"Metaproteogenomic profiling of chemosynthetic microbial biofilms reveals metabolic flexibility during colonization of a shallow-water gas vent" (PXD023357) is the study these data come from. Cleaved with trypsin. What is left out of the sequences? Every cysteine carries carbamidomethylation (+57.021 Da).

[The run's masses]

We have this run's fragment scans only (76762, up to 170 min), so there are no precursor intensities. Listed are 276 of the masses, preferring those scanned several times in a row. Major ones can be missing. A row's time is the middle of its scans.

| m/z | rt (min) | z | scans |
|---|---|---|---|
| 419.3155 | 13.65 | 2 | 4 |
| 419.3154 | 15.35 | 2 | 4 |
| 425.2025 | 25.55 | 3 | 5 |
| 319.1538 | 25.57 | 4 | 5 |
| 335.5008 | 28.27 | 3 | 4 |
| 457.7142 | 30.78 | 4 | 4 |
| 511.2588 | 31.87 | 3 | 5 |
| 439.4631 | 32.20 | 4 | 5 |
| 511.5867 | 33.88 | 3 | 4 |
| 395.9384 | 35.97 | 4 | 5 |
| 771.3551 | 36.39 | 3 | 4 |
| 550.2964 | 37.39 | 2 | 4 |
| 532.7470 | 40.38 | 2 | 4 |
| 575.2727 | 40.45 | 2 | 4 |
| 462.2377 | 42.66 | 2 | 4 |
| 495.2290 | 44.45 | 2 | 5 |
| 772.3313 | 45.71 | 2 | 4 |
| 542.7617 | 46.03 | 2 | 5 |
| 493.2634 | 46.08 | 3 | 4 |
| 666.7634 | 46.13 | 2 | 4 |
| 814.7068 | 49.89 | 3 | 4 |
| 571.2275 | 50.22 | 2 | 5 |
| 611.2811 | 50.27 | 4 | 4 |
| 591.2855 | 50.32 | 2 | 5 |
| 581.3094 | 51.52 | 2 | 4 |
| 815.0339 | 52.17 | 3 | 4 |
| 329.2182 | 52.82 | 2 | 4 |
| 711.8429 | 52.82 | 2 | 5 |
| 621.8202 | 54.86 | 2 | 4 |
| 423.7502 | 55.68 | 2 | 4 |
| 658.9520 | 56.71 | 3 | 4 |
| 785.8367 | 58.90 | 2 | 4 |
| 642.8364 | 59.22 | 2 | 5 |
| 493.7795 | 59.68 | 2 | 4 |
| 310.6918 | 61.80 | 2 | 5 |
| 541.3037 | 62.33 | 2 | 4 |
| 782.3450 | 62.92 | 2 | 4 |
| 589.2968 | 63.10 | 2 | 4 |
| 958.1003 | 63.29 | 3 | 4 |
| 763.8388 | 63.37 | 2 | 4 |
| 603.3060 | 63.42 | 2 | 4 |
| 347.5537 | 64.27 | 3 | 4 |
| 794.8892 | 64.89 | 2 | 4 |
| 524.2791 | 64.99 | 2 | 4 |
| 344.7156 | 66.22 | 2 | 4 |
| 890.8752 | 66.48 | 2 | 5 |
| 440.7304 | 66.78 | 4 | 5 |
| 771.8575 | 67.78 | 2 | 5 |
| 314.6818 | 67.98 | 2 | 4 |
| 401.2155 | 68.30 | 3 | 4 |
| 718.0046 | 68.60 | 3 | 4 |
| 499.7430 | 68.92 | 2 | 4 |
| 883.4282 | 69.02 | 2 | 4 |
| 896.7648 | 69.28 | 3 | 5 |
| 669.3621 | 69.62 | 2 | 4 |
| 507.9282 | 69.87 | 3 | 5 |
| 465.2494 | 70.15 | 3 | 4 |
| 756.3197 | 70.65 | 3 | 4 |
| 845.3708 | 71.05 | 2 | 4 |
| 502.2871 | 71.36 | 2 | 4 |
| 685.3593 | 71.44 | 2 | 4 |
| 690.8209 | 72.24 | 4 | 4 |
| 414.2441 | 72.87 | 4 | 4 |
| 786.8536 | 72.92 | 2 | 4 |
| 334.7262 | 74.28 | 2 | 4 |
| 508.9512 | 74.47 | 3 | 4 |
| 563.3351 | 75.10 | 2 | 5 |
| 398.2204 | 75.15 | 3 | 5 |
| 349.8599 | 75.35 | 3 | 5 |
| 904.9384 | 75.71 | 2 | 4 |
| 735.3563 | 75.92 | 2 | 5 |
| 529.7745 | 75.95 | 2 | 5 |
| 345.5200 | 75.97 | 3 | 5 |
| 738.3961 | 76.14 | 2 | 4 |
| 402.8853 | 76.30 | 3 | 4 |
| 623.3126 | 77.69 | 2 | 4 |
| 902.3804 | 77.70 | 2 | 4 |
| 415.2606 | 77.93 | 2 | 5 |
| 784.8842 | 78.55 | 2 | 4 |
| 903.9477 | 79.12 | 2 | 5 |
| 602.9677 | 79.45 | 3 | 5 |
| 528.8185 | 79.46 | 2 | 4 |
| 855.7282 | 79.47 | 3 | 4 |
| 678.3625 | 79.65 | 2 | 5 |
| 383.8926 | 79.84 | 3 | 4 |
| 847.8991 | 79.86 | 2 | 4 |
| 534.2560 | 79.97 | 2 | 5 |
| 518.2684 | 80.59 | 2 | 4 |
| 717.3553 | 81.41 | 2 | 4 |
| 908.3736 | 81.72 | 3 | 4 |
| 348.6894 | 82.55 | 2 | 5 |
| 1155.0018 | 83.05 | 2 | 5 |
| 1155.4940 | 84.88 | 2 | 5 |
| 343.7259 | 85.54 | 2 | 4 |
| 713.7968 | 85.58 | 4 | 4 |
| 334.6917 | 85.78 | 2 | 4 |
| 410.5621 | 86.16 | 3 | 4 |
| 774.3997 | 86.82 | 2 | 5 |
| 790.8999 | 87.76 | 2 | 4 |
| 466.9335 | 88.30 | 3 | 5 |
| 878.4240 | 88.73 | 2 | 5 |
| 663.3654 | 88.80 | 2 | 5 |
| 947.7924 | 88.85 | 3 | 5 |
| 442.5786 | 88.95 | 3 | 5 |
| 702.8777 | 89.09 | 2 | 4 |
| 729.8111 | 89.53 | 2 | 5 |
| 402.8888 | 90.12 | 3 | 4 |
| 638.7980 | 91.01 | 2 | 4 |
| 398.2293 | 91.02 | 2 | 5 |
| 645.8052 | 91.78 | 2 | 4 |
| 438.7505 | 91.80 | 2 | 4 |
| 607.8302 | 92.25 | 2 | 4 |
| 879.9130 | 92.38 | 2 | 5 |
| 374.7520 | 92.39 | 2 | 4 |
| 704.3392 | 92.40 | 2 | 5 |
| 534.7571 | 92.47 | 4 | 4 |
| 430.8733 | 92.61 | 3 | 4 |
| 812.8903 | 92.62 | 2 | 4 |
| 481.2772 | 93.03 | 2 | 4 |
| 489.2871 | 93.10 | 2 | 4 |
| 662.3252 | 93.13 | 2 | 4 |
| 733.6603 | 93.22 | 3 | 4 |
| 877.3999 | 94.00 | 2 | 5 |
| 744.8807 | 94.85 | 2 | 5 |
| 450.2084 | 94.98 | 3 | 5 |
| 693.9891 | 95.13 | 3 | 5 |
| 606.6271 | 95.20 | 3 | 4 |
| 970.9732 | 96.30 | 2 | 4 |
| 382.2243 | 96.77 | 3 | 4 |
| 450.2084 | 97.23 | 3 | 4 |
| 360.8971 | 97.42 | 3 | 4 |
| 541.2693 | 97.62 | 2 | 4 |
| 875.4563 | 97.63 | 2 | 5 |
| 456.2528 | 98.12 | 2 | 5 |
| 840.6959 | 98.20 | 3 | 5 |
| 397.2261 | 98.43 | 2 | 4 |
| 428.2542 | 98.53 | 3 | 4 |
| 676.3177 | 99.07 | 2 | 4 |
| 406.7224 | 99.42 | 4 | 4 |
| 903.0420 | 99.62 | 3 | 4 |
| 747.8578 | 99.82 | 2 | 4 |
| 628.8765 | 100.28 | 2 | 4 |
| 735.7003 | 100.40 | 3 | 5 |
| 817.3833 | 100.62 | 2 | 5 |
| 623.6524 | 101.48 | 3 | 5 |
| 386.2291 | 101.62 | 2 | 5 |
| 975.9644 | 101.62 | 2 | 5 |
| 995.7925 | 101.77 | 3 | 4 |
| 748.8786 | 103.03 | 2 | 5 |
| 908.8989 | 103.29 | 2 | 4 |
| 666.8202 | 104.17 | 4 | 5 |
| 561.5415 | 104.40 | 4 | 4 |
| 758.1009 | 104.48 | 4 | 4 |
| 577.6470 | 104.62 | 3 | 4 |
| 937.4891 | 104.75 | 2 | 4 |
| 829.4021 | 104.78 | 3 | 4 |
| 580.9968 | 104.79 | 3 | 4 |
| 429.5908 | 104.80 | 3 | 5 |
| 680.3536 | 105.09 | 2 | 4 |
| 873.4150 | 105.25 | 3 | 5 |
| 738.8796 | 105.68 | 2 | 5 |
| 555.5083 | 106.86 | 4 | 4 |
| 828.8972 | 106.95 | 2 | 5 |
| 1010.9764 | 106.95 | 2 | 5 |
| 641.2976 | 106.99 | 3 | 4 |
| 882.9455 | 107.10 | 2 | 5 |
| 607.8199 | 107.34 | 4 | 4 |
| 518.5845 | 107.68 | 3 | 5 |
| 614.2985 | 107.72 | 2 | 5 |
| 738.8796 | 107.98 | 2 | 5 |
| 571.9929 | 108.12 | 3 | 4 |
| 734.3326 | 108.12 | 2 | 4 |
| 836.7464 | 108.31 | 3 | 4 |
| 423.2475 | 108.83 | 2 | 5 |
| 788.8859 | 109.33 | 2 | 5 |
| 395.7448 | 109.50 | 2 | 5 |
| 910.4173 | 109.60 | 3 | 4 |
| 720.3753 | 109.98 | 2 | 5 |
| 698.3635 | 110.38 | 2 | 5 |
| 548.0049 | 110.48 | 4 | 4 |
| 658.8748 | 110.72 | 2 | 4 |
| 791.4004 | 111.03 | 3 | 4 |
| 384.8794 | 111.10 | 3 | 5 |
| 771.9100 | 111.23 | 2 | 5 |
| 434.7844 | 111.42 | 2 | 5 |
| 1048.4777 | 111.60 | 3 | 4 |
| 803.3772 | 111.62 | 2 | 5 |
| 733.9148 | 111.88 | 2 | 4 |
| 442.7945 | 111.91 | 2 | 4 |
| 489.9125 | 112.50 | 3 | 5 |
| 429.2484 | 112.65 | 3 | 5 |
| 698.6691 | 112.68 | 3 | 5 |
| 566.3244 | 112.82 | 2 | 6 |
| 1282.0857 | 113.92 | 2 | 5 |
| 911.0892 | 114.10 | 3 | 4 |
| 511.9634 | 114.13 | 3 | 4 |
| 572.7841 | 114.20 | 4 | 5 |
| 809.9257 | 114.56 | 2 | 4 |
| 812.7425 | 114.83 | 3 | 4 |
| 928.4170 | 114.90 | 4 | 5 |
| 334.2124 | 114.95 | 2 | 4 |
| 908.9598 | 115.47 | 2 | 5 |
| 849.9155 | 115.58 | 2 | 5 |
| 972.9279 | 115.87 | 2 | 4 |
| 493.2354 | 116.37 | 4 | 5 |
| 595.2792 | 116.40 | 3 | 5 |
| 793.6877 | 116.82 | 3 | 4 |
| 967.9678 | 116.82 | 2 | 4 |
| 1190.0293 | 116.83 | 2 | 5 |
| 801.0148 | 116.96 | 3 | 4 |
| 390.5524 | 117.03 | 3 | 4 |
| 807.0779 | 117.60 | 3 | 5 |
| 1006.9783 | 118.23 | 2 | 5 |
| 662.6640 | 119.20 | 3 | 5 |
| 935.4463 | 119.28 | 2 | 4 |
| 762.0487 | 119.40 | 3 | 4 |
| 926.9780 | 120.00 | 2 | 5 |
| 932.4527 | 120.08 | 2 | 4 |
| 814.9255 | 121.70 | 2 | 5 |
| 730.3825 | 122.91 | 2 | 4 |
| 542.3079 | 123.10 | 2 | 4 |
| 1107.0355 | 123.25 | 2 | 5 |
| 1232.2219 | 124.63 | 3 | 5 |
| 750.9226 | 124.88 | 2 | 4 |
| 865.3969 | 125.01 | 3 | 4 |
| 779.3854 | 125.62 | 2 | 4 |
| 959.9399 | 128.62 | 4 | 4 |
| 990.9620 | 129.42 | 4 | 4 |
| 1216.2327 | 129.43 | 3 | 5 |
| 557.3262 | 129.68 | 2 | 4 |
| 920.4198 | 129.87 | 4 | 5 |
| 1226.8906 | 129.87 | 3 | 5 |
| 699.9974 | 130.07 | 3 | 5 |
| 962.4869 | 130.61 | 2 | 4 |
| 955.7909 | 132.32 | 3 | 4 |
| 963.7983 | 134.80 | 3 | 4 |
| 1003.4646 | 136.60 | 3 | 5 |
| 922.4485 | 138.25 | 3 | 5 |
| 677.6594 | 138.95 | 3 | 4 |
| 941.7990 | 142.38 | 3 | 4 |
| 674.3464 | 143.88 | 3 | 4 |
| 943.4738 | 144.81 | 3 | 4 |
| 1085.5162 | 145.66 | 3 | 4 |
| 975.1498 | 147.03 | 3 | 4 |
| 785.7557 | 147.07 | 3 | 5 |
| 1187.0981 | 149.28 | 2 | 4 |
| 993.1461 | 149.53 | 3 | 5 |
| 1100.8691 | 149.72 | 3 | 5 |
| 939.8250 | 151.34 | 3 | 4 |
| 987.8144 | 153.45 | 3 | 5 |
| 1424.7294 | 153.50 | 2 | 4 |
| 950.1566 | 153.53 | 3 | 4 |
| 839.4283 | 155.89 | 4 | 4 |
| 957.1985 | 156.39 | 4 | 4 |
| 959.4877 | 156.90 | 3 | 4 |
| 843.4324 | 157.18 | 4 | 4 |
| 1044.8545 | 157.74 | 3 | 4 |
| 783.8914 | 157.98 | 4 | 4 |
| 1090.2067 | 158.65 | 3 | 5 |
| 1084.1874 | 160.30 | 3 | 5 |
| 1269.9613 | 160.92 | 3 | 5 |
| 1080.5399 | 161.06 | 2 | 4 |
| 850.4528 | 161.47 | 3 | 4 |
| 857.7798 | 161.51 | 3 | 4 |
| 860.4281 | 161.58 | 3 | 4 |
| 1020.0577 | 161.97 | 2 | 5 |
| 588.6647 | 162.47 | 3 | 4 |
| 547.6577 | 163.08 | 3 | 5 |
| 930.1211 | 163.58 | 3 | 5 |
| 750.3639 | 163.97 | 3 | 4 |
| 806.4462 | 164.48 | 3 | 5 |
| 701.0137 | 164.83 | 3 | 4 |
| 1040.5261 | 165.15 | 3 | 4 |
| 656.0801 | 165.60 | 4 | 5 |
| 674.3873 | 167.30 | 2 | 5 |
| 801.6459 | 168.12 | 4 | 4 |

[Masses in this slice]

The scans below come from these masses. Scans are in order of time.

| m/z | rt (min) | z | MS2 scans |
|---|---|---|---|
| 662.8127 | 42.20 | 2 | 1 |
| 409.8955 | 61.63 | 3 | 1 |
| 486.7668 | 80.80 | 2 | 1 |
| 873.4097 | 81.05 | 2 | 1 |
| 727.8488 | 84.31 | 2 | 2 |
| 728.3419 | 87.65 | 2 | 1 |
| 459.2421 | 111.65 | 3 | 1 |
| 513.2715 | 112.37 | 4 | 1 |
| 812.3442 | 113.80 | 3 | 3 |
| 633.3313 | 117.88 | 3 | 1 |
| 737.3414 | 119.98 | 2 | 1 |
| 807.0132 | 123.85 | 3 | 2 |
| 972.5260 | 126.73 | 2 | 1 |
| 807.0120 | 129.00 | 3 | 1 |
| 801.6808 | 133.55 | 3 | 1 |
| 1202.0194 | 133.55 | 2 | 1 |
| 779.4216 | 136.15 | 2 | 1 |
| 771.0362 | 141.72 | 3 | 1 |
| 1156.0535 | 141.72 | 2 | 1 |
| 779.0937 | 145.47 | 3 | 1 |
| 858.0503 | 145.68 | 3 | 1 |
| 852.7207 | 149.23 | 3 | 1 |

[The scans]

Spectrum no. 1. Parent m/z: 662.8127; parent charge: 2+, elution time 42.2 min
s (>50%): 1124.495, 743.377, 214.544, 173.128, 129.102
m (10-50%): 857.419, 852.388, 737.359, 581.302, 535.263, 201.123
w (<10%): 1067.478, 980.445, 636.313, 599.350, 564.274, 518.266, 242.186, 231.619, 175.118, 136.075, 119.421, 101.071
Candidate peptides:
#1 TVGSQDTTGAMTR (0.99)
Peaks accounted for:
m/z 175.12: y(1)
m/z 535.26: y(5)
m/z 636.31: y(6)
m/z 737.36: y(7)
m/z 852.39: y(8)
m/z 980.45: y(9)
m/z 1067.48: y(10)
m/z 1124.50: y(11)
m/z 201.12: b(2)
m/z 173.13: a(2)
m/z 101.07: imm. Q

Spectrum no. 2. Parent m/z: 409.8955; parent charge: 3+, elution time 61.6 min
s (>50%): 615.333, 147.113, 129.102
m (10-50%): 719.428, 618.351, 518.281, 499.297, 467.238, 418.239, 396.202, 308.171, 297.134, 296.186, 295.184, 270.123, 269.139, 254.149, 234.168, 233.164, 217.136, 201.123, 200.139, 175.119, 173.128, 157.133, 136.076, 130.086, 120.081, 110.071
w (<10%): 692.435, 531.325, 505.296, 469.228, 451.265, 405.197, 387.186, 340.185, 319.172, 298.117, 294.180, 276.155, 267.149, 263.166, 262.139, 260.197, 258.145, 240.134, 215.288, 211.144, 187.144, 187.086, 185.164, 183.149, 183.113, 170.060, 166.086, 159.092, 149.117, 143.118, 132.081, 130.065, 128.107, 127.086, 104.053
Candidate peptides:
#1 QWVAKPLEEK (0.99)
Peaks accounted for:
m/z 147.11: y(1)
m/z 276.16: y(2)
m/z 405.20: y(3)
m/z 518.28: y(4)
m/z 615.33: y(5)
m/z 308.17: y(5)^2+
m/z 129.10: y(1)-H2O
m/z 130.09: y(1)-NH3
m/z 258.15: y(2)-H2O
m/z 387.19: y(3)-H2O
m/z 297.13: b(2)-H2O
m/z 298.12: b(2)-NH3
m/z 396.20: b(3)-H2O
m/z 467.24: b(4)-H2O
m/z 340.19: internal PLE
m/z 469.23: internal PLEE
m/z 159.09: imm. W

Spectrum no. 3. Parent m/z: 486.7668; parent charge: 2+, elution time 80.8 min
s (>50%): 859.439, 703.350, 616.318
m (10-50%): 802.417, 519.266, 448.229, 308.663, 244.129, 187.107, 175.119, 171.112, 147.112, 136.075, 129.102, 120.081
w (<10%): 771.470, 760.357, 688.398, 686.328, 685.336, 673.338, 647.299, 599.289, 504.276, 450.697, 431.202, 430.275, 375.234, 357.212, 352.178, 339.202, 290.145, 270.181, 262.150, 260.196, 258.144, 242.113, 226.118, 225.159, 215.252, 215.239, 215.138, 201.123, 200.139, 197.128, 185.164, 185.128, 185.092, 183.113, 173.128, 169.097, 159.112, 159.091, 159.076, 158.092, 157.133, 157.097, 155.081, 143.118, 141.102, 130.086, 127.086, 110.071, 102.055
Candidate peptides:
#1 LGVSPAWSR (0.99)
Peaks accounted for:
m/z 175.12: y(1)
m/z 262.15: y(2)
m/z 448.23: y(3)
m/z 519.27: y(4)
m/z 616.32: y(5)
m/z 308.66: y(5)^2+
m/z 703.35: y(6)
m/z 352.18: y(6)^2+
m/z 802.42: y(7)
m/z 859.44: y(8)
m/z 171.11: b(2)
m/z 270.18: b(3)
m/z 357.21: b(4)
m/z 158.09: y(1)-NH3
m/z 431.20: y(3)-NH3
m/z 599.29: y(5)-NH3
m/z 685.34: y(6)-H2O
m/z 686.33: y(6)-NH3
m/z 339.20: b(4)-H2O
m/z 143.12: a(2)
m/z 129.10: internal GV-CO
m/z 141.10: internal PA-CO
m/z 157.10: internal GV
m/z 159.11: internal VS-CO
m/z 169.10: internal PA
m/z 185.09: internal SP
m/z 187.11: internal VS
m/z 226.12: internal GVS-H2O
m/z 244.13: internal GVS
m/z 159.09: imm. W

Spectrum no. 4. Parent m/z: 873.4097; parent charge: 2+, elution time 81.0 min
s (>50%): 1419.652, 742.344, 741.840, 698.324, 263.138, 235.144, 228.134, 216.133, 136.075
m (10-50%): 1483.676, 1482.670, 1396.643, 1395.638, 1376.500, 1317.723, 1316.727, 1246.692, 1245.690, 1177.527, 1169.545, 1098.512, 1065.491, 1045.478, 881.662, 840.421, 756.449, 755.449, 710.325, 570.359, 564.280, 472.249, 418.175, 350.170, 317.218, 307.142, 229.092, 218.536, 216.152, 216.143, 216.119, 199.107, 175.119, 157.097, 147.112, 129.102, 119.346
Candidate peptides:
#1 YVSPEAEEYLKECK selected as M+1 (0.99)
Peaks accounted for:
m/z 147.11: y(1)
m/z 307.14: y(2)
m/z 564.28: y(4)
m/z 840.42: y(6)
m/z 1098.51: y(8)
m/z 1169.55: y(9)
m/z 1395.64: y(11)
m/z 698.32: y(11)^2+
m/z 1482.67: y(12)
m/z 741.84: y(12)^2+
m/z 263.14: b(2)
m/z 350.17: b(3)
m/z 129.10: y(1)-H2O
m/z 418.18: y(3)-H2O
m/z 235.14: a(2)
m/z 136.08: imm. Y
m/z 742.34: y(12)^2+ M+1
m/z 1396.64: y(11) M+1
m/z 1483.68: y(12) M+1

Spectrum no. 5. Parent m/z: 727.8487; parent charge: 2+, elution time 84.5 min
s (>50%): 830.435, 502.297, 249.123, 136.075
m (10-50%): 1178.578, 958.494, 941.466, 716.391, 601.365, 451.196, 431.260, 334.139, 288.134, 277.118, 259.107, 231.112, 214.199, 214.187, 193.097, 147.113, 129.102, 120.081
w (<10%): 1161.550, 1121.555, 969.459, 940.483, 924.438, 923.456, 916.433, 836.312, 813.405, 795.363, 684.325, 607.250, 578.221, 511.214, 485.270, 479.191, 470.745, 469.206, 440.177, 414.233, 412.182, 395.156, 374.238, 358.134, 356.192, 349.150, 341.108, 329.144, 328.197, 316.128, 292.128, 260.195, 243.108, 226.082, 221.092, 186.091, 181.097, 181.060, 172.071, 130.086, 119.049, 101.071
Candidate peptides:
#1 EFGYQNDVAGNIK (0.99)
Peaks accounted for:
m/z 147.11: y(1)
m/z 260.20: y(2)
m/z 374.24: y(3)
m/z 431.26: y(4)
m/z 502.30: y(5)
m/z 601.37: y(6)
m/z 716.39: y(7)
m/z 830.44: y(8)
m/z 958.49: y(9)
m/z 1121.56: y(10)
m/z 1178.58: y(11)
m/z 277.12: b(2)
m/z 334.14: b(3)
m/z 129.10: y(1)-H2O
m/z 130.09: y(1)-NH3
m/z 414.23: y(4)-NH3
m/z 485.27: y(5)-NH3
m/z 813.41: y(8)-NH3
m/z 940.48: y(9)-H2O
m/z 941.47: y(9)-NH3
m/z 470.75: y(9)-H2O^2+
m/z 1161.55: y(11)-NH3
m/z 259.11: b(2)-H2O
m/z 316.13: b(3)-H2O
m/z 479.19: b(4)-H2O
m/z 607.25: b(5)-H2O
m/z 836.31: b(7)-H2O
m/z 249.12: a(2)
m/z 172.07: internal GN
m/z 193.10: internal GY-CO
m/z 221.09: internal GY
m/z 243.11: internal QN
m/z 292.13: internal YQ
m/z 329.14: internal NDV
m/z 349.15: internal GYQ
m/z 356.19: internal AGNI
m/z 358.13: internal QND
m/z 101.07: imm. Q
m/z 120.08: imm. F
m/z 136.08: imm. Y

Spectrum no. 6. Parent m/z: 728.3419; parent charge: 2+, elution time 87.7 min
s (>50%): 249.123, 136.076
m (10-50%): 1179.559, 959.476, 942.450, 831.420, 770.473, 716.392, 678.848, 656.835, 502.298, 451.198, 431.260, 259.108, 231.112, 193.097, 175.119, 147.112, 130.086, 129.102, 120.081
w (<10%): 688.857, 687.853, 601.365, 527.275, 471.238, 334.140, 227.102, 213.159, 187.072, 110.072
Against scan 5, the neutral mass is about 0.99 Da heavier. Shared peaks include scan 5's b(3), y(1), y(4), y(5), y(6) and y(7). Shifted by that mass: scan 5's y(8) to 831.42, y(9) to 959.48, y(11) to 1179.56.
Candidate peptides:
#1 EFGYQN[Deamidated]DVAGNIK (0.99)
Peaks accounted for:
m/z 147.11: y(1)
m/z 431.26: y(4)
m/z 502.30: y(5)
m/z 601.37: y(6)
m/z 716.39: y(7)
m/z 831.42: y(8)
m/z 959.48: y(9)
m/z 1179.56: y(11)
m/z 334.14: b(3)
m/z 129.10: y(1)-H2O
m/z 130.09: y(1)-NH3
m/z 942.45: y(9)-NH3
m/z 471.24: y(9)-H2O^2+
m/z 259.11: b(2)-H2O
m/z 249.12: a(2)
m/z 120.08: imm. F
m/z 136.08: imm. Y

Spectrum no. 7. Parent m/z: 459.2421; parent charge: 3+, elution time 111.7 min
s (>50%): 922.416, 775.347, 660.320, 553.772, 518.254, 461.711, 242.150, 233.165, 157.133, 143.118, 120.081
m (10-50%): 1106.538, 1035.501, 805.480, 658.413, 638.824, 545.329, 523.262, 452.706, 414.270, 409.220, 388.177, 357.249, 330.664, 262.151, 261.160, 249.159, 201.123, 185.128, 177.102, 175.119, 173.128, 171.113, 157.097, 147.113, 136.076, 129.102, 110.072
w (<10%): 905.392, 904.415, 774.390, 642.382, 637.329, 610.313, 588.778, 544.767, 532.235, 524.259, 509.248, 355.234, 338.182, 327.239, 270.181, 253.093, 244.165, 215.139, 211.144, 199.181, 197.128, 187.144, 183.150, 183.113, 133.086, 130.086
Candidate peptides:
#1 VGIALFDHNAYR (0.99)
Peaks accounted for:
m/z 175.12: y(1)
m/z 338.18: y(2)
m/z 409.22: y(3)
m/z 523.26: y(4)
m/z 660.32: y(5)
m/z 330.66: y(5)^2+
m/z 775.35: y(6)
m/z 388.18: y(6)^2+
m/z 922.42: y(7)
m/z 461.71: y(7)^2+
m/z 1035.50: y(8)
m/z 518.25: y(8)^2+
m/z 1106.54: y(9)
m/z 553.77: y(9)^2+
m/z 610.31: y(10)^2+
m/z 638.82: y(11)^2+
m/z 157.10: b(2)
m/z 270.18: b(3)
m/z 905.39: y(7)-NH3
m/z 452.71: y(7)-H2O^2+
m/z 509.25: y(8)-H2O^2+
m/z 544.77: y(9)-H2O^2+
m/z 129.10: a(2)
m/z 143.12: internal GI-CO
m/z 157.13: internal IA-CO
m/z 171.11: internal GI
m/z 185.13: internal IA
m/z 233.17: internal LF-CO
m/z 242.15: internal GIA
m/z 253.09: internal DH
m/z 261.16: internal LF
m/z 355.23: internal GIAL
m/z 110.07: imm. H
m/z 120.08: imm. F
m/z 136.08: imm. Y

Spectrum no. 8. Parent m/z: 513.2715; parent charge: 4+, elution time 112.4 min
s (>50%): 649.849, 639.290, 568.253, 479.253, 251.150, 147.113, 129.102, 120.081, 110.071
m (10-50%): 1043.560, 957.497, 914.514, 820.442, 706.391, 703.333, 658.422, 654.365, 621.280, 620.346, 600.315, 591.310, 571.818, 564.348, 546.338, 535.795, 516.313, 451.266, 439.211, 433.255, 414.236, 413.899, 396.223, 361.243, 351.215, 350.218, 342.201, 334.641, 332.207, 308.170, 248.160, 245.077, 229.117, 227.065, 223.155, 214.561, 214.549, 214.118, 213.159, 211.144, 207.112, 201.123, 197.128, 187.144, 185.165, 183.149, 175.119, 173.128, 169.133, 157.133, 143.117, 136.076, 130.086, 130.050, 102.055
Candidate peptides:
#1 HLGMQ[Deamidated]ALVEIHDKTDLTK (0.99)
Peaks accounted for:
m/z 147.11: y(1)
m/z 248.16: y(2)
m/z 361.24: y(3)
m/z 820.44: y(7)
m/z 957.50: y(8)
m/z 479.25: y(8)^2+
m/z 535.80: y(9)^2+
m/z 600.32: y(10)^2+
m/z 649.85: y(11)^2+
m/z 706.39: y(12)^2+
m/z 251.15: b(2)
m/z 308.17: b(3)
m/z 439.21: b(4)
m/z 568.25: b(5)
m/z 639.29: b(6)
m/z 129.10: y(1)-H2O
m/z 130.09: y(1)-NH3
m/z 591.31: y(10)-H2O^2+
m/z 621.28: b(6)-H2O
m/z 223.16: a(2)
m/z 185.17: internal LV-CO
m/z 201.12: internal VE-CO
m/z 213.16: internal LV
m/z 229.12: internal VE
m/z 342.20: internal LVE
m/z 102.06: imm. E
m/z 110.07: imm. H

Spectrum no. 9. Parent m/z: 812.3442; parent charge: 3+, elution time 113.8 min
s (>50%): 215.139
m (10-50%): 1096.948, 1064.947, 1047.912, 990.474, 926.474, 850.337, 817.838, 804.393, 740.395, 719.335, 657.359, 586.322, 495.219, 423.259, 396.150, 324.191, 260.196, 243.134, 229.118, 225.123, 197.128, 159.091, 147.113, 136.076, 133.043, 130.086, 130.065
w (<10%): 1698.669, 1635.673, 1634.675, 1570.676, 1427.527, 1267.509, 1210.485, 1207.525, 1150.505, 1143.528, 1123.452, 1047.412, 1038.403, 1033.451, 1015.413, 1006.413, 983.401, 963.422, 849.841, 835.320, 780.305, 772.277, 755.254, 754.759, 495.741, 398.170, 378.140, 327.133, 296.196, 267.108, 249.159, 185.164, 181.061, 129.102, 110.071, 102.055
Candidate peptides:
#1 ELVEEHPM[Oxidation]CSGCWM[Oxidation]AYYIK (0.99)
Peaks accounted for:
m/z 147.11: y(1)
m/z 260.20: y(2)
m/z 423.26: y(3)
m/z 586.32: y(4)
m/z 657.36: y(5)
m/z 804.39: y(6)
m/z 990.47: y(7)
m/z 495.74: y(7)^2+
m/z 1150.51: y(8)
m/z 1207.53: y(9)
m/z 1698.67: y(13)
m/z 849.84: y(13)^2+
m/z 1047.41: y(16)^2+
m/z 1096.95: y(17)^2+
m/z 243.13: b(2)
m/z 129.10: y(1)-H2O
m/z 130.09: y(1)-NH3
m/z 740.40: y(6)-CH4SO
m/z 926.47: y(7)-CH4SO
m/z 1143.53: y(9)-CH4SO
m/z 1634.68: y(13)-CH4SO
m/z 817.84: y(13)-CH4SO^2+
m/z 1015.41: y(16)-CH4SO^2+
m/z 1038.40: y(16)-H2O^2+
m/z 1064.95: y(17)-CH4SO^2+
m/z 225.12: b(2)-H2O
m/z 324.19: b(3)-H2O
m/z 719.34: b(6)-H2O
m/z 963.42: b(8)-H2O
m/z 1123.45: b(9)-H2O
m/z 1210.49: b(10)-H2O
m/z 1267.51: b(11)-H2O
m/z 1427.53: b(12)-H2O
m/z 102.06: a(1)
m/z 215.14: a(2)
m/z 229.12: internal VE
m/z 267.11: internal EH
m/z 327.13: internal YY
m/z 378.14: internal EEH-H2O
m/z 396.15: internal EEH
m/z 398.17: internal AYY
m/z 495.22: internal VEEH
m/z 110.07: imm. H
m/z 133.04: imm. C(cam)
m/z 136.08: imm. Y
m/z 159.09: imm. W
m/z 850.34: y(13)^2+ M+1
m/z 1047.91: y(16)^2+ M+1
m/z 1635.67: y(13)-CH4SO M+1

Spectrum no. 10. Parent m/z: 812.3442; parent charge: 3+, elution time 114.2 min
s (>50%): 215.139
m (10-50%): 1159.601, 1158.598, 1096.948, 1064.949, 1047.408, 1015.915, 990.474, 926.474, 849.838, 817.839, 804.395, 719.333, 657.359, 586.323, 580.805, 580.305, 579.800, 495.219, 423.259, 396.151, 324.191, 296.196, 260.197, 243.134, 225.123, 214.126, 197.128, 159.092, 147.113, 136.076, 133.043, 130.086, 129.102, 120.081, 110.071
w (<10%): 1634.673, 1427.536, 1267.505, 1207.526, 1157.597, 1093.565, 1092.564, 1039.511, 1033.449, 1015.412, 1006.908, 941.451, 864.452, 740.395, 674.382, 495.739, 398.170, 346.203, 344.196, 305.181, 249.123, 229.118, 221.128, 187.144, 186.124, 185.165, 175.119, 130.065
Same precursor as scan 9 and at about the same time. Recurring here: that scan's y(5), y(6), y(7), y(7)^2+, y(9), y(13)^2+, y(16)^2+ and y(17)^2+.
Candidate peptides:
#1 ELVEEHPM[Oxidation]CSGCWM[Oxidation]AYYIK (0.99)
Peaks accounted for:
m/z 147.11: y(1)
m/z 260.20: y(2)
m/z 423.26: y(3)
m/z 586.32: y(4)
m/z 657.36: y(5)
m/z 804.40: y(6)
m/z 990.47: y(7)
m/z 495.74: y(7)^2+
m/z 1207.53: y(9)
m/z 849.84: y(13)^2+
m/z 1047.41: y(16)^2+
m/z 1096.95: y(17)^2+
m/z 243.13: b(2)
m/z 129.10: y(1)-H2O
m/z 130.09: y(1)-NH3
m/z 740.40: y(6)-CH4SO
m/z 926.47: y(7)-CH4SO
m/z 1634.67: y(13)-CH4SO
m/z 817.84: y(13)-CH4SO^2+
m/z 1015.41: y(16)-CH4SO^2+
m/z 1064.95: y(17)-CH4SO^2+
m/z 225.12: b(2)-H2O
m/z 324.19: b(3)-H2O
m/z 719.33: b(6)-H2O
m/z 1267.51: b(11)-H2O
m/z 1427.54: b(12)-H2O
m/z 215.14: a(2)
m/z 229.12: internal VE
m/z 396.15: internal EEH
m/z 398.17: internal AYY
m/z 495.22: internal VEEH
m/z 110.07: imm. H
m/z 133.04: imm. C(cam)
m/z 136.08: imm. Y
m/z 159.09: imm. W
m/z 1015.92: y(16)-CH4SO^2+ M+1

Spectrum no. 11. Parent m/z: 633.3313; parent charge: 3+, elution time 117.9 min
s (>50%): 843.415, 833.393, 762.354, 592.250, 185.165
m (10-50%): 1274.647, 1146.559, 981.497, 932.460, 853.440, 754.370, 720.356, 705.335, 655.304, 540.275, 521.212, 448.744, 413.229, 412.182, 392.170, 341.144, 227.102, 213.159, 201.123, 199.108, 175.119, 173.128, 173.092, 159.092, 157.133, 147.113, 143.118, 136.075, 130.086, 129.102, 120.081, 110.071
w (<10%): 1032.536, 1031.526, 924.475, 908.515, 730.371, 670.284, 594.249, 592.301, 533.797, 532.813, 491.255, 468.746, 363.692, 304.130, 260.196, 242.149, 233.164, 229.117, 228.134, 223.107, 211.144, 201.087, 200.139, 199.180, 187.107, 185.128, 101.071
Candidate peptides:
#1 LVPENAKDVVAGIAEGCR (0.99)
Peaks accounted for:
m/z 175.12: y(1)
m/z 392.17: y(3)
m/z 521.21: y(4)
m/z 592.25: y(5)
m/z 705.34: y(6)
m/z 762.35: y(7)
m/z 833.39: y(8)
m/z 932.46: y(9)
m/z 1031.53: y(10)
m/z 1146.56: y(11)
m/z 1274.65: y(12)
m/z 730.37: y(14)^2+
m/z 843.42: y(16)^2+
m/z 213.16: b(2)
m/z 185.17: a(2)
m/z 157.13: internal IA-CO
m/z 173.09: internal AE-CO
m/z 185.13: internal IA
m/z 199.11: internal PE-CO
m/z 200.14: internal AK
m/z 201.09: internal AE
m/z 227.10: internal PE
m/z 228.13: internal VAG
m/z 242.15: internal AGI
m/z 341.14: internal PEN
m/z 412.18: internal PENA
m/z 540.28: internal PENAK
m/z 655.30: internal PENAKD

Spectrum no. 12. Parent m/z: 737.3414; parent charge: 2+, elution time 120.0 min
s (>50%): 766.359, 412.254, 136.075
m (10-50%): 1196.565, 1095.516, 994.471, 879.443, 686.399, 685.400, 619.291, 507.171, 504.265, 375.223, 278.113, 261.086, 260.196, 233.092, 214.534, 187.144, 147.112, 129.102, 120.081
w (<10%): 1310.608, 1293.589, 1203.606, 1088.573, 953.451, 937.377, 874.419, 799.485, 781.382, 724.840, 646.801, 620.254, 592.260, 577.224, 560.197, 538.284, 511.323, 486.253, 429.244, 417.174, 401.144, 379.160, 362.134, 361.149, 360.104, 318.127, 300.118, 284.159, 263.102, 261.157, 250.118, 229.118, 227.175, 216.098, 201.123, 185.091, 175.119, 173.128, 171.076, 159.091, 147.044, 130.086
Candidate peptides:
#1 YNTTDLFDQ[Deamidated]DLK (0.99)
Peaks accounted for:
m/z 147.11: y(1)
m/z 260.20: y(2)
m/z 375.22: y(3)
m/z 504.27: y(4)
m/z 619.29: y(5)
m/z 766.36: y(6)
m/z 879.44: y(7)
m/z 994.47: y(8)
m/z 1095.52: y(9)
m/z 1196.57: y(10)
m/z 1310.61: y(11)
m/z 278.11: b(2)
m/z 379.16: b(3)
m/z 129.10: y(1)-H2O
m/z 130.09: y(1)-NH3
m/z 486.25: y(4)-H2O
m/z 1293.59: y(11)-NH3
m/z 646.80: y(11)-H2O^2+
m/z 261.09: b(2)-NH3
m/z 361.15: b(3)-H2O
m/z 362.13: b(3)-NH3
m/z 577.22: b(5)-H2O
m/z 250.12: a(2)
m/z 201.12: internal DL-CO
m/z 216.10: internal NT
m/z 229.12: internal DL
m/z 261.16: internal LF
m/z 263.10: internal FD
m/z 300.12: internal TTD-H2O
m/z 318.13: internal TTD
m/z 360.10: internal DQ[Deamidated]D
m/z 507.17: internal FDQ[Deamidated]D
m/z 120.08: imm. F
m/z 136.08: imm. Y

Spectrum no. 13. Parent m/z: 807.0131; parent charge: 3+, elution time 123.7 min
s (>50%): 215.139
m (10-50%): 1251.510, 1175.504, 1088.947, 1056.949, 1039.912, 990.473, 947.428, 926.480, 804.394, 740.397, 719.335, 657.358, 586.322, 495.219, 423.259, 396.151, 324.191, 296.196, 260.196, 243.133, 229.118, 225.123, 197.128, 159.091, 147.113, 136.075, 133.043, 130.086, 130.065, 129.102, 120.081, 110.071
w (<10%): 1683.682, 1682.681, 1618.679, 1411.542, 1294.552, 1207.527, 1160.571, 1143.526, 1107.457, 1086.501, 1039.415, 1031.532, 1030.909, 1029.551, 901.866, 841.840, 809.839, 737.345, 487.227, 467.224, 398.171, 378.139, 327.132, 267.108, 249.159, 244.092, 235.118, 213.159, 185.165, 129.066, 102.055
Against scan 9, the neutral mass is about 15.99 Da lighter. Shared peaks include scan 9's y(1), y(2), y(3), y(4), y(5), y(6), y(7) and y(9). Shifted by that mass, divided by the ion's charge: scan 9's y(13) to 1682.68, y(13)^2+ to 841.84, y(16)^2+ to 1039.42, y(17)^2+ to 1088.95.
Candidate peptides:
#1 ELVEEHPMCSGCWM[Oxidation]AYYIK (0.99)
Peaks accounted for:
m/z 147.11: y(1)
m/z 260.20: y(2)
m/z 423.26: y(3)
m/z 586.32: y(4)
m/z 657.36: y(5)
m/z 804.39: y(6)
m/z 990.47: y(7)
m/z 1207.53: y(9)
m/z 1294.55: y(10)
m/z 1682.68: y(13)
m/z 841.84: y(13)^2+
m/z 1039.42: y(16)^2+
m/z 1088.95: y(17)^2+
m/z 243.13: b(2)
m/z 737.35: b(6)
m/z 129.10: y(1)-H2O
m/z 130.09: y(1)-NH3
m/z 740.40: y(6)-CH4SO
m/z 926.48: y(7)-CH4SO
m/z 487.23: y(7)-NH3^2+
m/z 1086.50: y(8)-CH4SO
m/z 1143.53: y(9)-CH4SO
m/z 1618.68: y(13)-CH4SO
m/z 809.84: y(13)-CH4SO^2+
m/z 901.87: y(14)-NH3^2+
m/z 1030.91: y(16)-NH3^2+
m/z 1056.95: y(17)-CH4SO^2+
m/z 225.12: b(2)-H2O
m/z 324.19: b(3)-H2O
m/z 719.34: b(6)-H2O
m/z 947.43: b(8)-H2O
m/z 1107.46: b(9)-H2O
m/z 1251.51: b(11)-H2O
m/z 1411.54: b(12)-H2O
m/z 102.06: a(1)
m/z 215.14: a(2)
m/z 185.17: internal LV-CO
m/z 213.16: internal LV
m/z 229.12: internal VE
m/z 235.12: internal HP
m/z 267.11: internal EH
m/z 327.13: internal YY
m/z 378.14: internal EEH-H2O
m/z 396.15: internal EEH
m/z 398.17: internal AYY
m/z 495.22: internal VEEH
m/z 110.07: imm. H
m/z 133.04: imm. C(cam)
m/z 136.08: imm. Y
m/z 159.09: imm. W
m/z 1039.91: y(16)^2+ M+1
m/z 1683.68: y(13) M+1

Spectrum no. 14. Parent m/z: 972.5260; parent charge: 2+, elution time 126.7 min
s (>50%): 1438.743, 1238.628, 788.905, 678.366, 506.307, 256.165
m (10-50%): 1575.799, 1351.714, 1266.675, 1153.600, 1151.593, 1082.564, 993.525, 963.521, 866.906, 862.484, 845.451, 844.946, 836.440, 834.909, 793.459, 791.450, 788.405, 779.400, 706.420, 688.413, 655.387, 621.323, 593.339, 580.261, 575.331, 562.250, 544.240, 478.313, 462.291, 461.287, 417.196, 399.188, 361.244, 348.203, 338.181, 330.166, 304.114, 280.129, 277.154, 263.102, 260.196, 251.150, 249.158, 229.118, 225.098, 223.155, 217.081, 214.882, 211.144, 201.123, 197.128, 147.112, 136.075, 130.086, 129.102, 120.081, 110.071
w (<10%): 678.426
Candidate peptides:
#1 VGVLHSLSGTMAISETTLK (0.99)
Peaks accounted for:
m/z 147.11: y(1)
m/z 260.20: y(2)
m/z 361.24: y(3)
m/z 462.29: y(4)
m/z 678.37: y(6)
m/z 791.45: y(7)
m/z 862.48: y(8)
m/z 993.53: y(9)
m/z 1151.59: y(11)
m/z 1238.63: y(12)
m/z 1351.71: y(13)
m/z 1438.74: y(14)
m/z 1575.80: y(15)
m/z 788.41: y(15)^2+
m/z 844.95: y(16)^2+
m/z 256.17: b(3)
m/z 506.31: b(5)
m/z 593.34: b(6)
m/z 706.42: b(7)
m/z 793.46: b(8)
m/z 1082.56: b(11)
m/z 1153.60: b(12)
m/z 1266.68: b(13)
m/z 130.09: y(1)-NH3
m/z 845.45: y(8)-NH3
m/z 779.40: y(15)-H2O^2+
m/z 836.44: y(16)-NH3^2+
m/z 575.33: b(6)-H2O
m/z 688.41: b(7)-H2O
m/z 129.10: a(2)
m/z 478.31: a(5)
m/z 678.43: a(7)
m/z 963.52: precursor-H2O^2+
m/z 201.12: internal SL
m/z 217.08: internal SE
m/z 223.16: internal LH-CO
m/z 225.10: internal HS
m/z 251.15: internal LH
m/z 330.17: internal ISE
m/z 338.18: internal LHS
m/z 110.07: imm. H
m/z 788.91: y(15)^2+ M+1

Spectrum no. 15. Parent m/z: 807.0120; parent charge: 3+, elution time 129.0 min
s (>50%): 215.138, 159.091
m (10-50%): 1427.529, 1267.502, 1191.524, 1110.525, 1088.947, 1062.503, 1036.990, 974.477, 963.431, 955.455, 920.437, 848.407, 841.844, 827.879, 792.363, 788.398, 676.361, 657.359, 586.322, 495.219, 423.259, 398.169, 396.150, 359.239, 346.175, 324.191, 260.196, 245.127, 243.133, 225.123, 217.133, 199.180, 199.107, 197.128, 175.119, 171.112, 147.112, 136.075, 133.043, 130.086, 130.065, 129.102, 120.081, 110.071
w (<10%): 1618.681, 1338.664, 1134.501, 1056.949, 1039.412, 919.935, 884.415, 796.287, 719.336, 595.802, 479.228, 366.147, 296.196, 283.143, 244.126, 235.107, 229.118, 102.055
Same precursor as scan 13, but 5 min later. A modification may sit on another residue here, which would move the fragments between the two sites. Recurring here: that scan's y(1), y(2), y(3), y(4), y(5), y(13)^2+, y(16)^2+ and y(17)^2+.
Candidate peptides:
#1 ELVEEHPM[Oxidation]CSGCWMAYYIK (0.99)
Peaks accounted for:
m/z 147.11: y(1)
m/z 260.20: y(2)
m/z 423.26: y(3)
m/z 586.32: y(4)
m/z 657.36: y(5)
m/z 788.40: y(6)
m/z 974.48: y(7)
m/z 1134.50: y(8)
m/z 1191.52: y(9)
m/z 841.84: y(13)^2+
m/z 1039.41: y(16)^2+
m/z 1088.95: y(17)^2+
m/z 243.13: b(2)
m/z 129.10: y(1)-H2O
m/z 130.09: y(1)-NH3
m/z 479.23: y(7)-NH3^2+
m/z 1618.68: y(13)-CH4SO
m/z 1056.95: y(17)-CH4SO^2+
m/z 225.12: b(2)-H2O
m/z 324.19: b(3)-H2O
m/z 719.34: b(6)-H2O
m/z 1267.50: b(11)-H2O
m/z 1427.53: b(12)-H2O
m/z 102.06: a(1)
m/z 215.14: a(2)
m/z 229.12: internal VE
m/z 235.11: internal AY
m/z 366.15: internal MAY
m/z 396.15: internal EEH
m/z 398.17: internal AYY
m/z 495.22: internal VEEH
m/z 110.07: imm. H
m/z 133.04: imm. C(cam)
m/z 136.08: imm. Y
m/z 159.09: imm. W

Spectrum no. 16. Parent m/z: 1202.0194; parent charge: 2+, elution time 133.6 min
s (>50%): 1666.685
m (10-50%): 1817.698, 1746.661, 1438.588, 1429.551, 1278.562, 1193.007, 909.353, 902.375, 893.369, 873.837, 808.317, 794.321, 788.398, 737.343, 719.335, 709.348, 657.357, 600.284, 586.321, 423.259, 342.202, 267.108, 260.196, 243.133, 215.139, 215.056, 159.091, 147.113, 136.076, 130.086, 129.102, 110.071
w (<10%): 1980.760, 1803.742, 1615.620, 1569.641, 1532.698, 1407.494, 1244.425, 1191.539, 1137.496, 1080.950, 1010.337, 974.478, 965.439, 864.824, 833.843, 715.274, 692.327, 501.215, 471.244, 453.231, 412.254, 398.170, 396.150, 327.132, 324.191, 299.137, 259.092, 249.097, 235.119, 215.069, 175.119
Relative to scan 15, this peptide measures about 15.99 Da lighter. The peaks in common include that scan's y(1), y(2), y(3), y(4), y(5), y(6), y(7) and y(9). Shifted by that mass, divided by the ion's charge: scan 15's y(13)^2+ to 833.84, y(17)^2+ to 1080.95.
Candidate peptides:
#1 ELVEEHPMCSGCWMAYYIK (0.99)
Peaks accounted for:
m/z 147.11: y(1)
m/z 260.20: y(2)
m/z 423.26: y(3)
m/z 586.32: y(4)
m/z 657.36: y(5)
m/z 788.40: y(6)
m/z 974.48: y(7)
m/z 1191.54: y(9)
m/z 1278.56: y(10)
m/z 1438.59: y(11)
m/z 1569.64: y(12)
m/z 1666.69: y(13)
m/z 833.84: y(13)^2+
m/z 1803.74: y(14)
m/z 902.38: y(14)^2+
m/z 1080.95: y(17)^2+
m/z 1137.50: y(18)^2+
m/z 243.13: b(2)
m/z 342.20: b(3)
m/z 471.24: b(4)
m/z 600.28: b(5)
m/z 737.34: b(6)
m/z 965.44: b(8)
m/z 1429.55: b(12)
m/z 715.27: b(12)^2+
m/z 1615.62: b(13)
m/z 808.32: b(13)^2+
m/z 1746.66: b(14)
m/z 873.84: b(14)^2+
m/z 1817.70: b(15)
m/z 909.35: b(15)^2+
m/z 1980.76: b(16)
m/z 129.10: y(1)-H2O
m/z 130.09: y(1)-NH3
m/z 893.37: y(14)-H2O^2+
m/z 324.19: b(3)-H2O
m/z 453.23: b(4)-H2O
m/z 719.34: b(6)-H2O
m/z 864.82: b(14)-H2O^2+
m/z 215.14: a(2)
m/z 709.35: a(6)
m/z 1193.01: precursor-H2O^2+
m/z 235.12: internal HP
m/z 249.10: internal EH-H2O
m/z 259.09: internal EE
m/z 267.11: internal EH
m/z 299.14: internal YY-CO
m/z 327.13: internal YY
m/z 396.15: internal EEH
m/z 398.17: internal AYY
m/z 110.07: imm. H
m/z 136.08: imm. Y
m/z 159.09: imm. W

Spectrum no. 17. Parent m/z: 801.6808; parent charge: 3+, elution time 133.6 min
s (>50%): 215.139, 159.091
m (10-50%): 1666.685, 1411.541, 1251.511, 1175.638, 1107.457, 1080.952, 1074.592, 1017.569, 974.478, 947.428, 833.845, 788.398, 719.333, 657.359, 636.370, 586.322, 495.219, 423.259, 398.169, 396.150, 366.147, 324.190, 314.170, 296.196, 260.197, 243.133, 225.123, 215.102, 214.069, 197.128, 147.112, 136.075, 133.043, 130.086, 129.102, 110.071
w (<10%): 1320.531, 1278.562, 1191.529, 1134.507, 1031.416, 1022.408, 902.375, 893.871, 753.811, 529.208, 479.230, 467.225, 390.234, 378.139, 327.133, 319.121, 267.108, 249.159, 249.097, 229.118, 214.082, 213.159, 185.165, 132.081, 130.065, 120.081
The same neutral mass as scan 16, at another charge and at about the same time. Shared peaks include that scan's y(6), y(7), y(9), y(10), y(13), y(13)^2+, y(14)^2+ and y(17)^2+.
Candidate peptides:
#1 ELVEEHPMCSGCWMAYYIK (0.99)
Peaks accounted for:
m/z 147.11: y(1)
m/z 260.20: y(2)
m/z 423.26: y(3)
m/z 586.32: y(4)
m/z 657.36: y(5)
m/z 788.40: y(6)
m/z 974.48: y(7)
m/z 1134.51: y(8)
m/z 1191.53: y(9)
m/z 1278.56: y(10)
m/z 1666.69: y(13)
m/z 833.85: y(13)^2+
m/z 902.38: y(14)^2+
m/z 1031.42: y(16)^2+
m/z 1080.95: y(17)^2+
m/z 243.13: b(2)
m/z 129.10: y(1)-H2O
m/z 130.09: y(1)-NH3
m/z 479.23: y(7)-NH3^2+
m/z 1022.41: y(16)-H2O^2+
m/z 225.12: b(2)-H2O
m/z 324.19: b(3)-H2O
m/z 719.33: b(6)-H2O
m/z 947.43: b(8)-H2O
m/z 1107.46: b(9)-H2O
m/z 1251.51: b(11)-H2O
m/z 1411.54: b(12)-H2O
m/z 215.14: a(2)
m/z 185.17: internal LV-CO
m/z 213.16: internal LV
m/z 229.12: internal VE
m/z 249.10: internal EH-H2O
m/z 267.11: internal EH
m/z 327.13: internal YY
m/z 366.15: internal MAY
m/z 378.14: internal EEH-H2O
m/z 396.15: internal EEH
m/z 398.17: internal AYY
m/z 495.22: internal VEEH
m/z 529.21: internal MAYY
m/z 110.07: imm. H
m/z 133.04: imm. C(cam)
m/z 136.08: imm. Y
m/z 159.09: imm. W
Further peaks fit a co-eluting peptide: VDVITGPGNIFVATAK (2+), giving b(2) 215.10, b(3) 314.17, y(4) 390.23, y(6) 636.37, y(10) 1017.57, y(11) 1074.59, y(12) 1175.64

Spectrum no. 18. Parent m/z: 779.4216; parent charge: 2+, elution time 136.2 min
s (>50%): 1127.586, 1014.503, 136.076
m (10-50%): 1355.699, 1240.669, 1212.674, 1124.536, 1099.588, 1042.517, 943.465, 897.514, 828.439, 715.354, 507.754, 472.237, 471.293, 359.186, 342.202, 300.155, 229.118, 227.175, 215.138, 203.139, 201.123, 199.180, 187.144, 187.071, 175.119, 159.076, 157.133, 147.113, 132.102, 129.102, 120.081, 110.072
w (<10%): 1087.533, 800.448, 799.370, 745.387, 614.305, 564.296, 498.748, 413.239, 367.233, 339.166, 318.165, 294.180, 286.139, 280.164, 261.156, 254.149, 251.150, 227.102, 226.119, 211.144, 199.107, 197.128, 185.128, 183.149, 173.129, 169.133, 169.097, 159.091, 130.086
Candidate peptides:
#1 AMRPSATLN[Deamidated]AIIDAI (0.99)
Peaks accounted for:
m/z 132.10: y(1)
m/z 203.14: y(2)
m/z 318.17: y(3)
m/z 359.19: b(3)
m/z 614.31: b(6)
m/z 715.35: b(7)
m/z 828.44: b(8)
m/z 943.47: b(9)
m/z 472.24: b(9)^2+
m/z 1014.50: b(10)
m/z 507.75: b(10)^2+
m/z 1127.59: b(11)
m/z 564.30: b(11)^2+
m/z 1240.67: b(12)
m/z 1355.70: b(13)
m/z 185.13: y(2)-H2O
m/z 300.16: y(3)-H2O
m/z 413.24: y(4)-H2O
m/z 498.75: b(10)-H2O^2+
m/z 800.45: a(8)
m/z 1099.59: a(11)
m/z 1212.67: a(12)
m/z 342.20: internal IID

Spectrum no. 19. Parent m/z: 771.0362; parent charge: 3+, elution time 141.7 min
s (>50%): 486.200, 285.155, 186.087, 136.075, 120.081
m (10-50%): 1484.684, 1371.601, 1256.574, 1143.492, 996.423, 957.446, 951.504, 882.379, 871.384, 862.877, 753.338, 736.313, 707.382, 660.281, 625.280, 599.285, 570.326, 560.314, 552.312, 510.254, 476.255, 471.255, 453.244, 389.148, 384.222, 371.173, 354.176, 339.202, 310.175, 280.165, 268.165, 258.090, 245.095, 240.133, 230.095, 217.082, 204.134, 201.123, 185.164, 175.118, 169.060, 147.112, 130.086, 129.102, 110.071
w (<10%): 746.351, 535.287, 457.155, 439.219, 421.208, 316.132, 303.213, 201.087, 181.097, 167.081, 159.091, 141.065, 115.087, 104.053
Candidate peptides:
#1 ANVVSVPCLDLFNEQDAEYK (0.99)
Peaks accounted for:
m/z 147.11: y(1)
m/z 310.18: y(2)
m/z 439.22: y(3)
m/z 510.25: y(4)
m/z 625.28: y(5)
m/z 753.34: y(6)
m/z 882.38: y(7)
m/z 996.42: y(8)
m/z 1143.49: y(9)
m/z 1256.57: y(10)
m/z 1371.60: y(11)
m/z 1484.68: y(12)
m/z 871.38: y(14)^2+
m/z 186.09: b(2)
m/z 285.16: b(3)
m/z 384.22: b(4)
m/z 471.26: b(5)
m/z 570.33: b(6)
m/z 129.10: y(1)-H2O
m/z 130.09: y(1)-NH3
m/z 421.21: y(3)-H2O
m/z 736.31: y(6)-NH3
m/z 862.88: y(14)-NH3^2+
m/z 169.06: b(2)-NH3
m/z 453.24: b(5)-H2O
m/z 552.31: b(6)-H2O
m/z 201.09: internal AE
m/z 230.10: internal PC-CO
m/z 258.09: internal PC
m/z 371.17: internal PCL
m/z 389.15: internal CLD
m/z 486.20: internal PCLD
m/z 599.29: internal PCLDL
m/z 746.35: internal PCLDLF
m/z 120.08: imm. F
m/z 136.08: imm. Y

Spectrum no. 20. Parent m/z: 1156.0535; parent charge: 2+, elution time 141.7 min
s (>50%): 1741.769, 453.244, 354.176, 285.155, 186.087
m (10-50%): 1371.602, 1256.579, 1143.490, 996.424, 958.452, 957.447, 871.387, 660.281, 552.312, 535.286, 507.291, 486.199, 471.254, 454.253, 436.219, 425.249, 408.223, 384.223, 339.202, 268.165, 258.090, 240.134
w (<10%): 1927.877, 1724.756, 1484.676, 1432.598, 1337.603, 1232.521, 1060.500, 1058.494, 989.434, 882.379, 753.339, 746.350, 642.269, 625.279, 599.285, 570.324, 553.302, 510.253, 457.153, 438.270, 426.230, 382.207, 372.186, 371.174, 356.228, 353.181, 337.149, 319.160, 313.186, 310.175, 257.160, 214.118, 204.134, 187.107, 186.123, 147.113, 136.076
The same neutral mass as scan 19, at another charge and at about the same time. Shared peaks include that scan's y(6), y(7), y(8), y(9), y(10), y(11), y(12) and y(14)^2+.
Candidate peptides:
#1 ANVVSVPCLDLFNEQDAEYK (0.99)
Peaks accounted for:
m/z 147.11: y(1)
m/z 310.18: y(2)
m/z 510.25: y(4)
m/z 625.28: y(5)
m/z 753.34: y(6)
m/z 882.38: y(7)
m/z 996.42: y(8)
m/z 1143.49: y(9)
m/z 1256.58: y(10)
m/z 1371.60: y(11)
m/z 1484.68: y(12)
m/z 1741.77: y(14)
m/z 871.39: y(14)^2+
m/z 1927.88: y(16)
m/z 186.09: b(2)
m/z 285.16: b(3)
m/z 384.22: b(4)
m/z 471.25: b(5)
m/z 570.32: b(6)
m/z 1724.76: y(14)-NH3
m/z 453.24: b(5)-H2O
m/z 552.31: b(6)-H2O
m/z 257.16: a(3)
m/z 356.23: a(4)
m/z 186.12: internal NV-CO
m/z 187.11: internal VS
m/z 214.12: internal NV
m/z 258.09: internal PC
m/z 313.19: internal NVV
m/z 371.17: internal PCL
m/z 486.20: internal PCLD
m/z 599.29: internal PCLDL
m/z 746.35: internal PCLDLF
m/z 136.08: imm. Y

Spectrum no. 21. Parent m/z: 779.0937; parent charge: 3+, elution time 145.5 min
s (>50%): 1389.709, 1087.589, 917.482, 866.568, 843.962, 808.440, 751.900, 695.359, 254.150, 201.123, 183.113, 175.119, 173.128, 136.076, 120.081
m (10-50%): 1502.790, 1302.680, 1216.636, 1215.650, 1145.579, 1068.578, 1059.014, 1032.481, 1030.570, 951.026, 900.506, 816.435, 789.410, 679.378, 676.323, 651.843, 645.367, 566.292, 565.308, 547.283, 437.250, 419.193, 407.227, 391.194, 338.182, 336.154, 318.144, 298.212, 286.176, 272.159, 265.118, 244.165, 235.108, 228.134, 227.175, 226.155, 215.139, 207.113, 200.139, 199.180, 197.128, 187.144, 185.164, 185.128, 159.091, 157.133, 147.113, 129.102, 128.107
Candidate peptides:
#1 VTAYTLALLSSQGITHIEVYR (0.99)
Peaks accounted for:
m/z 175.12: y(1)
m/z 338.18: y(2)
m/z 437.25: y(3)
m/z 566.29: y(4)
m/z 679.38: y(5)
m/z 816.44: y(6)
m/z 917.48: y(7)
m/z 1030.57: y(8)
m/z 1087.59: y(9)
m/z 1215.65: y(10)
m/z 1302.68: y(11)
m/z 651.84: y(11)^2+
m/z 1389.71: y(12)
m/z 695.36: y(12)^2+
m/z 1502.79: y(13)
m/z 751.90: y(13)^2+
m/z 808.44: y(14)^2+
m/z 843.96: y(15)^2+
m/z 900.51: y(16)^2+
m/z 951.03: y(17)^2+
m/z 201.12: b(2)
m/z 272.16: b(3)
m/z 183.11: b(2)-H2O
m/z 254.15: b(3)-H2O
m/z 173.13: a(2)
m/z 244.17: a(3)
m/z 157.13: internal LA-CO
m/z 185.13: internal LA
m/z 187.14: internal TL-CO
m/z 197.13: internal TL-H2O
m/z 199.18: internal LL-CO
m/z 207.11: internal AY-CO
m/z 215.14: internal TL
m/z 227.18: internal LL
m/z 235.11: internal AY
m/z 265.12: internal YT
m/z 286.18: internal TLA
m/z 298.21: internal LAL
m/z 318.14: internal TAY-H2O
m/z 336.15: internal TAY
m/z 136.08: imm. Y

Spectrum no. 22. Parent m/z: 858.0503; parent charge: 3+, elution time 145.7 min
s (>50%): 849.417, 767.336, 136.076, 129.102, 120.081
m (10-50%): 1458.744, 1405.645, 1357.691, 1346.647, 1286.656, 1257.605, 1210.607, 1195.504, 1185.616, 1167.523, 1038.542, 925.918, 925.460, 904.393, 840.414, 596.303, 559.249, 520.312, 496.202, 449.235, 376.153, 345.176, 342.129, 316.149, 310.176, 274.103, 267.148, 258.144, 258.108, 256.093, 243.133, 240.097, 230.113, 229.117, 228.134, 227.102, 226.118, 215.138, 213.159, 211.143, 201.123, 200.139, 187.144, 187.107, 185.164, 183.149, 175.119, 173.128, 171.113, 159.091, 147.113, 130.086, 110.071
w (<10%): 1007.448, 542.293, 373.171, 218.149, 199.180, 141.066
Candidate peptides:
#1 GTDVWYDM[Oxidation]EISELLHPECAYK (0.90)
Peaks accounted for:
m/z 147.11: y(1)
m/z 310.18: y(2)
m/z 767.34: y(6)
m/z 904.39: y(7)
m/z 1346.65: y(11)
m/z 925.92: y(15)^2+
m/z 1007.45: y(16)^2+
m/z 274.10: b(3)
m/z 373.17: b(4)
m/z 559.25: b(5)
m/z 129.10: y(1)-H2O
m/z 130.09: y(1)-NH3
m/z 141.07: b(2)-H2O
m/z 256.09: b(3)-H2O
m/z 345.18: a(4)
m/z 316.15: internal TDV
m/z 110.07: imm. H
m/z 136.08: imm. Y
m/z 159.09: imm. W

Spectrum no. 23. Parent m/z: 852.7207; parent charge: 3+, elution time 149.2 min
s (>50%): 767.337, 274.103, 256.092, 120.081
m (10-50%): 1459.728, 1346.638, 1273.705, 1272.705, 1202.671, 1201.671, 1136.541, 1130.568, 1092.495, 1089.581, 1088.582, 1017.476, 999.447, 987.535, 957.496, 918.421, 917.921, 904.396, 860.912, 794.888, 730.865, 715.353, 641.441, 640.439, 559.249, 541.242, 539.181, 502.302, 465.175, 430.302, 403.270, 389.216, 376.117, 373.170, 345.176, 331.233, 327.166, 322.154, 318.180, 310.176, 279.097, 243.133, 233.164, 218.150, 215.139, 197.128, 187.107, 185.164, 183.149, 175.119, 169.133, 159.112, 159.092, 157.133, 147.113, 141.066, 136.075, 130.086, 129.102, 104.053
Relative to scan 22, this peptide measures about 15.99 Da lighter. The peaks in common include that scan's b(3), b(4), b(5), y(1), y(2), y(6), y(7) and y(11). Moved by the same mass, divided by the ion's charge: that scan's y(15)^2+ to 917.92, y(16)^2+ to 999.45.
Candidate peptides:
#1 GTDVWYDMEISELLHPECAYK (0.99)
Peaks accounted for:
m/z 147.11: y(1)
m/z 310.18: y(2)
m/z 541.24: y(4)
m/z 767.34: y(6)
m/z 904.40: y(7)
m/z 1017.48: y(8)
m/z 1130.57: y(9)
m/z 1346.64: y(11)
m/z 1459.73: y(12)
m/z 794.89: y(13)^2+
m/z 917.92: y(15)^2+
m/z 999.45: y(16)^2+
m/z 1092.50: y(17)^2+
m/z 274.10: b(3)
m/z 373.17: b(4)
m/z 559.25: b(5)
m/z 129.10: y(1)-H2O
m/z 130.09: y(1)-NH3
m/z 141.07: b(2)-H2O
m/z 256.09: b(3)-H2O
m/z 345.18: a(4)
m/z 215.14: internal EI-CO
m/z 243.13: internal EI
m/z 279.10: internal YD
m/z 376.12: internal DME
m/z 465.18: internal WYD
m/z 539.18: internal YDME
m/z 104.05: imm. M
m/z 136.08: imm. Y
m/z 159.09: imm. W
m/z 918.42: y(15)^2+ M+1
Further peaks fit a co-eluting peptide: IGFIALTDCAPLVIAK (2+), giving y(2) 218.15, b(3) 318.18, y(3) 331.23, y(4) 430.30, b(5) 502.30, y(6) 640.44

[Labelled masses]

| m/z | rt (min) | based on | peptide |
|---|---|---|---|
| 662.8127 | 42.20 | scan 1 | TVGSQDTTGAMTR |
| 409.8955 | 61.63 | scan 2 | QWVAKPLEEK |
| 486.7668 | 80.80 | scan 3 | LGVSPAWSR |
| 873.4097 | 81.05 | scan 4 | YVSPEAEEYLKECK selected as M+1 |
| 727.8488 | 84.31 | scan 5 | EFGYQNDVAGNIK |
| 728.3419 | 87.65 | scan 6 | EFGYQN[Deamidated]DVAGNIK |
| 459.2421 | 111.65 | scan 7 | VGIALFDHNAYR |
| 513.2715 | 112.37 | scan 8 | HLGMQ[Deamidated]ALVEIHDKTDLTK |
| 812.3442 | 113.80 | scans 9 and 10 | ELVEEHPM[Oxidation]CSGCWM[Oxidation]AYYIK |
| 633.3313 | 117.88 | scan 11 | LVPENAKDVVAGIAEGCR |
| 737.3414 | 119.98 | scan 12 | YNTTDLFDQ[Deamidated]DLK |
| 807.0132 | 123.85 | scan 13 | ELVEEHPMCSGCWM[Oxidation]AYYIK |
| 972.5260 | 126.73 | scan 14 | VGVLHSLSGTMAISETTLK |
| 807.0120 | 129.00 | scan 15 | ELVEEHPM[Oxidation]CSGCWMAYYIK |
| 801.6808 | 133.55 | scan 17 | ELVEEHPMCSGCWMAYYIK |
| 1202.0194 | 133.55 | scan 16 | ELVEEHPMCSGCWMAYYIK |
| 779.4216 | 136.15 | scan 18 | AMRPSATLN[Deamidated]AIIDAI |
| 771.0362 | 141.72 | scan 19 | ANVVSVPCLDLFNEQDAEYK |
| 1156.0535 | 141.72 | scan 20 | ANVVSVPCLDLFNEQDAEYK |
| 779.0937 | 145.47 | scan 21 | VTAYTLALLSSQGITHIEVYR |
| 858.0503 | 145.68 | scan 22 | GTDVWYDM[Oxidation]EISELLHPECAYK |
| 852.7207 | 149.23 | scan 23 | GTDVWYDMEISELLHPECAYK |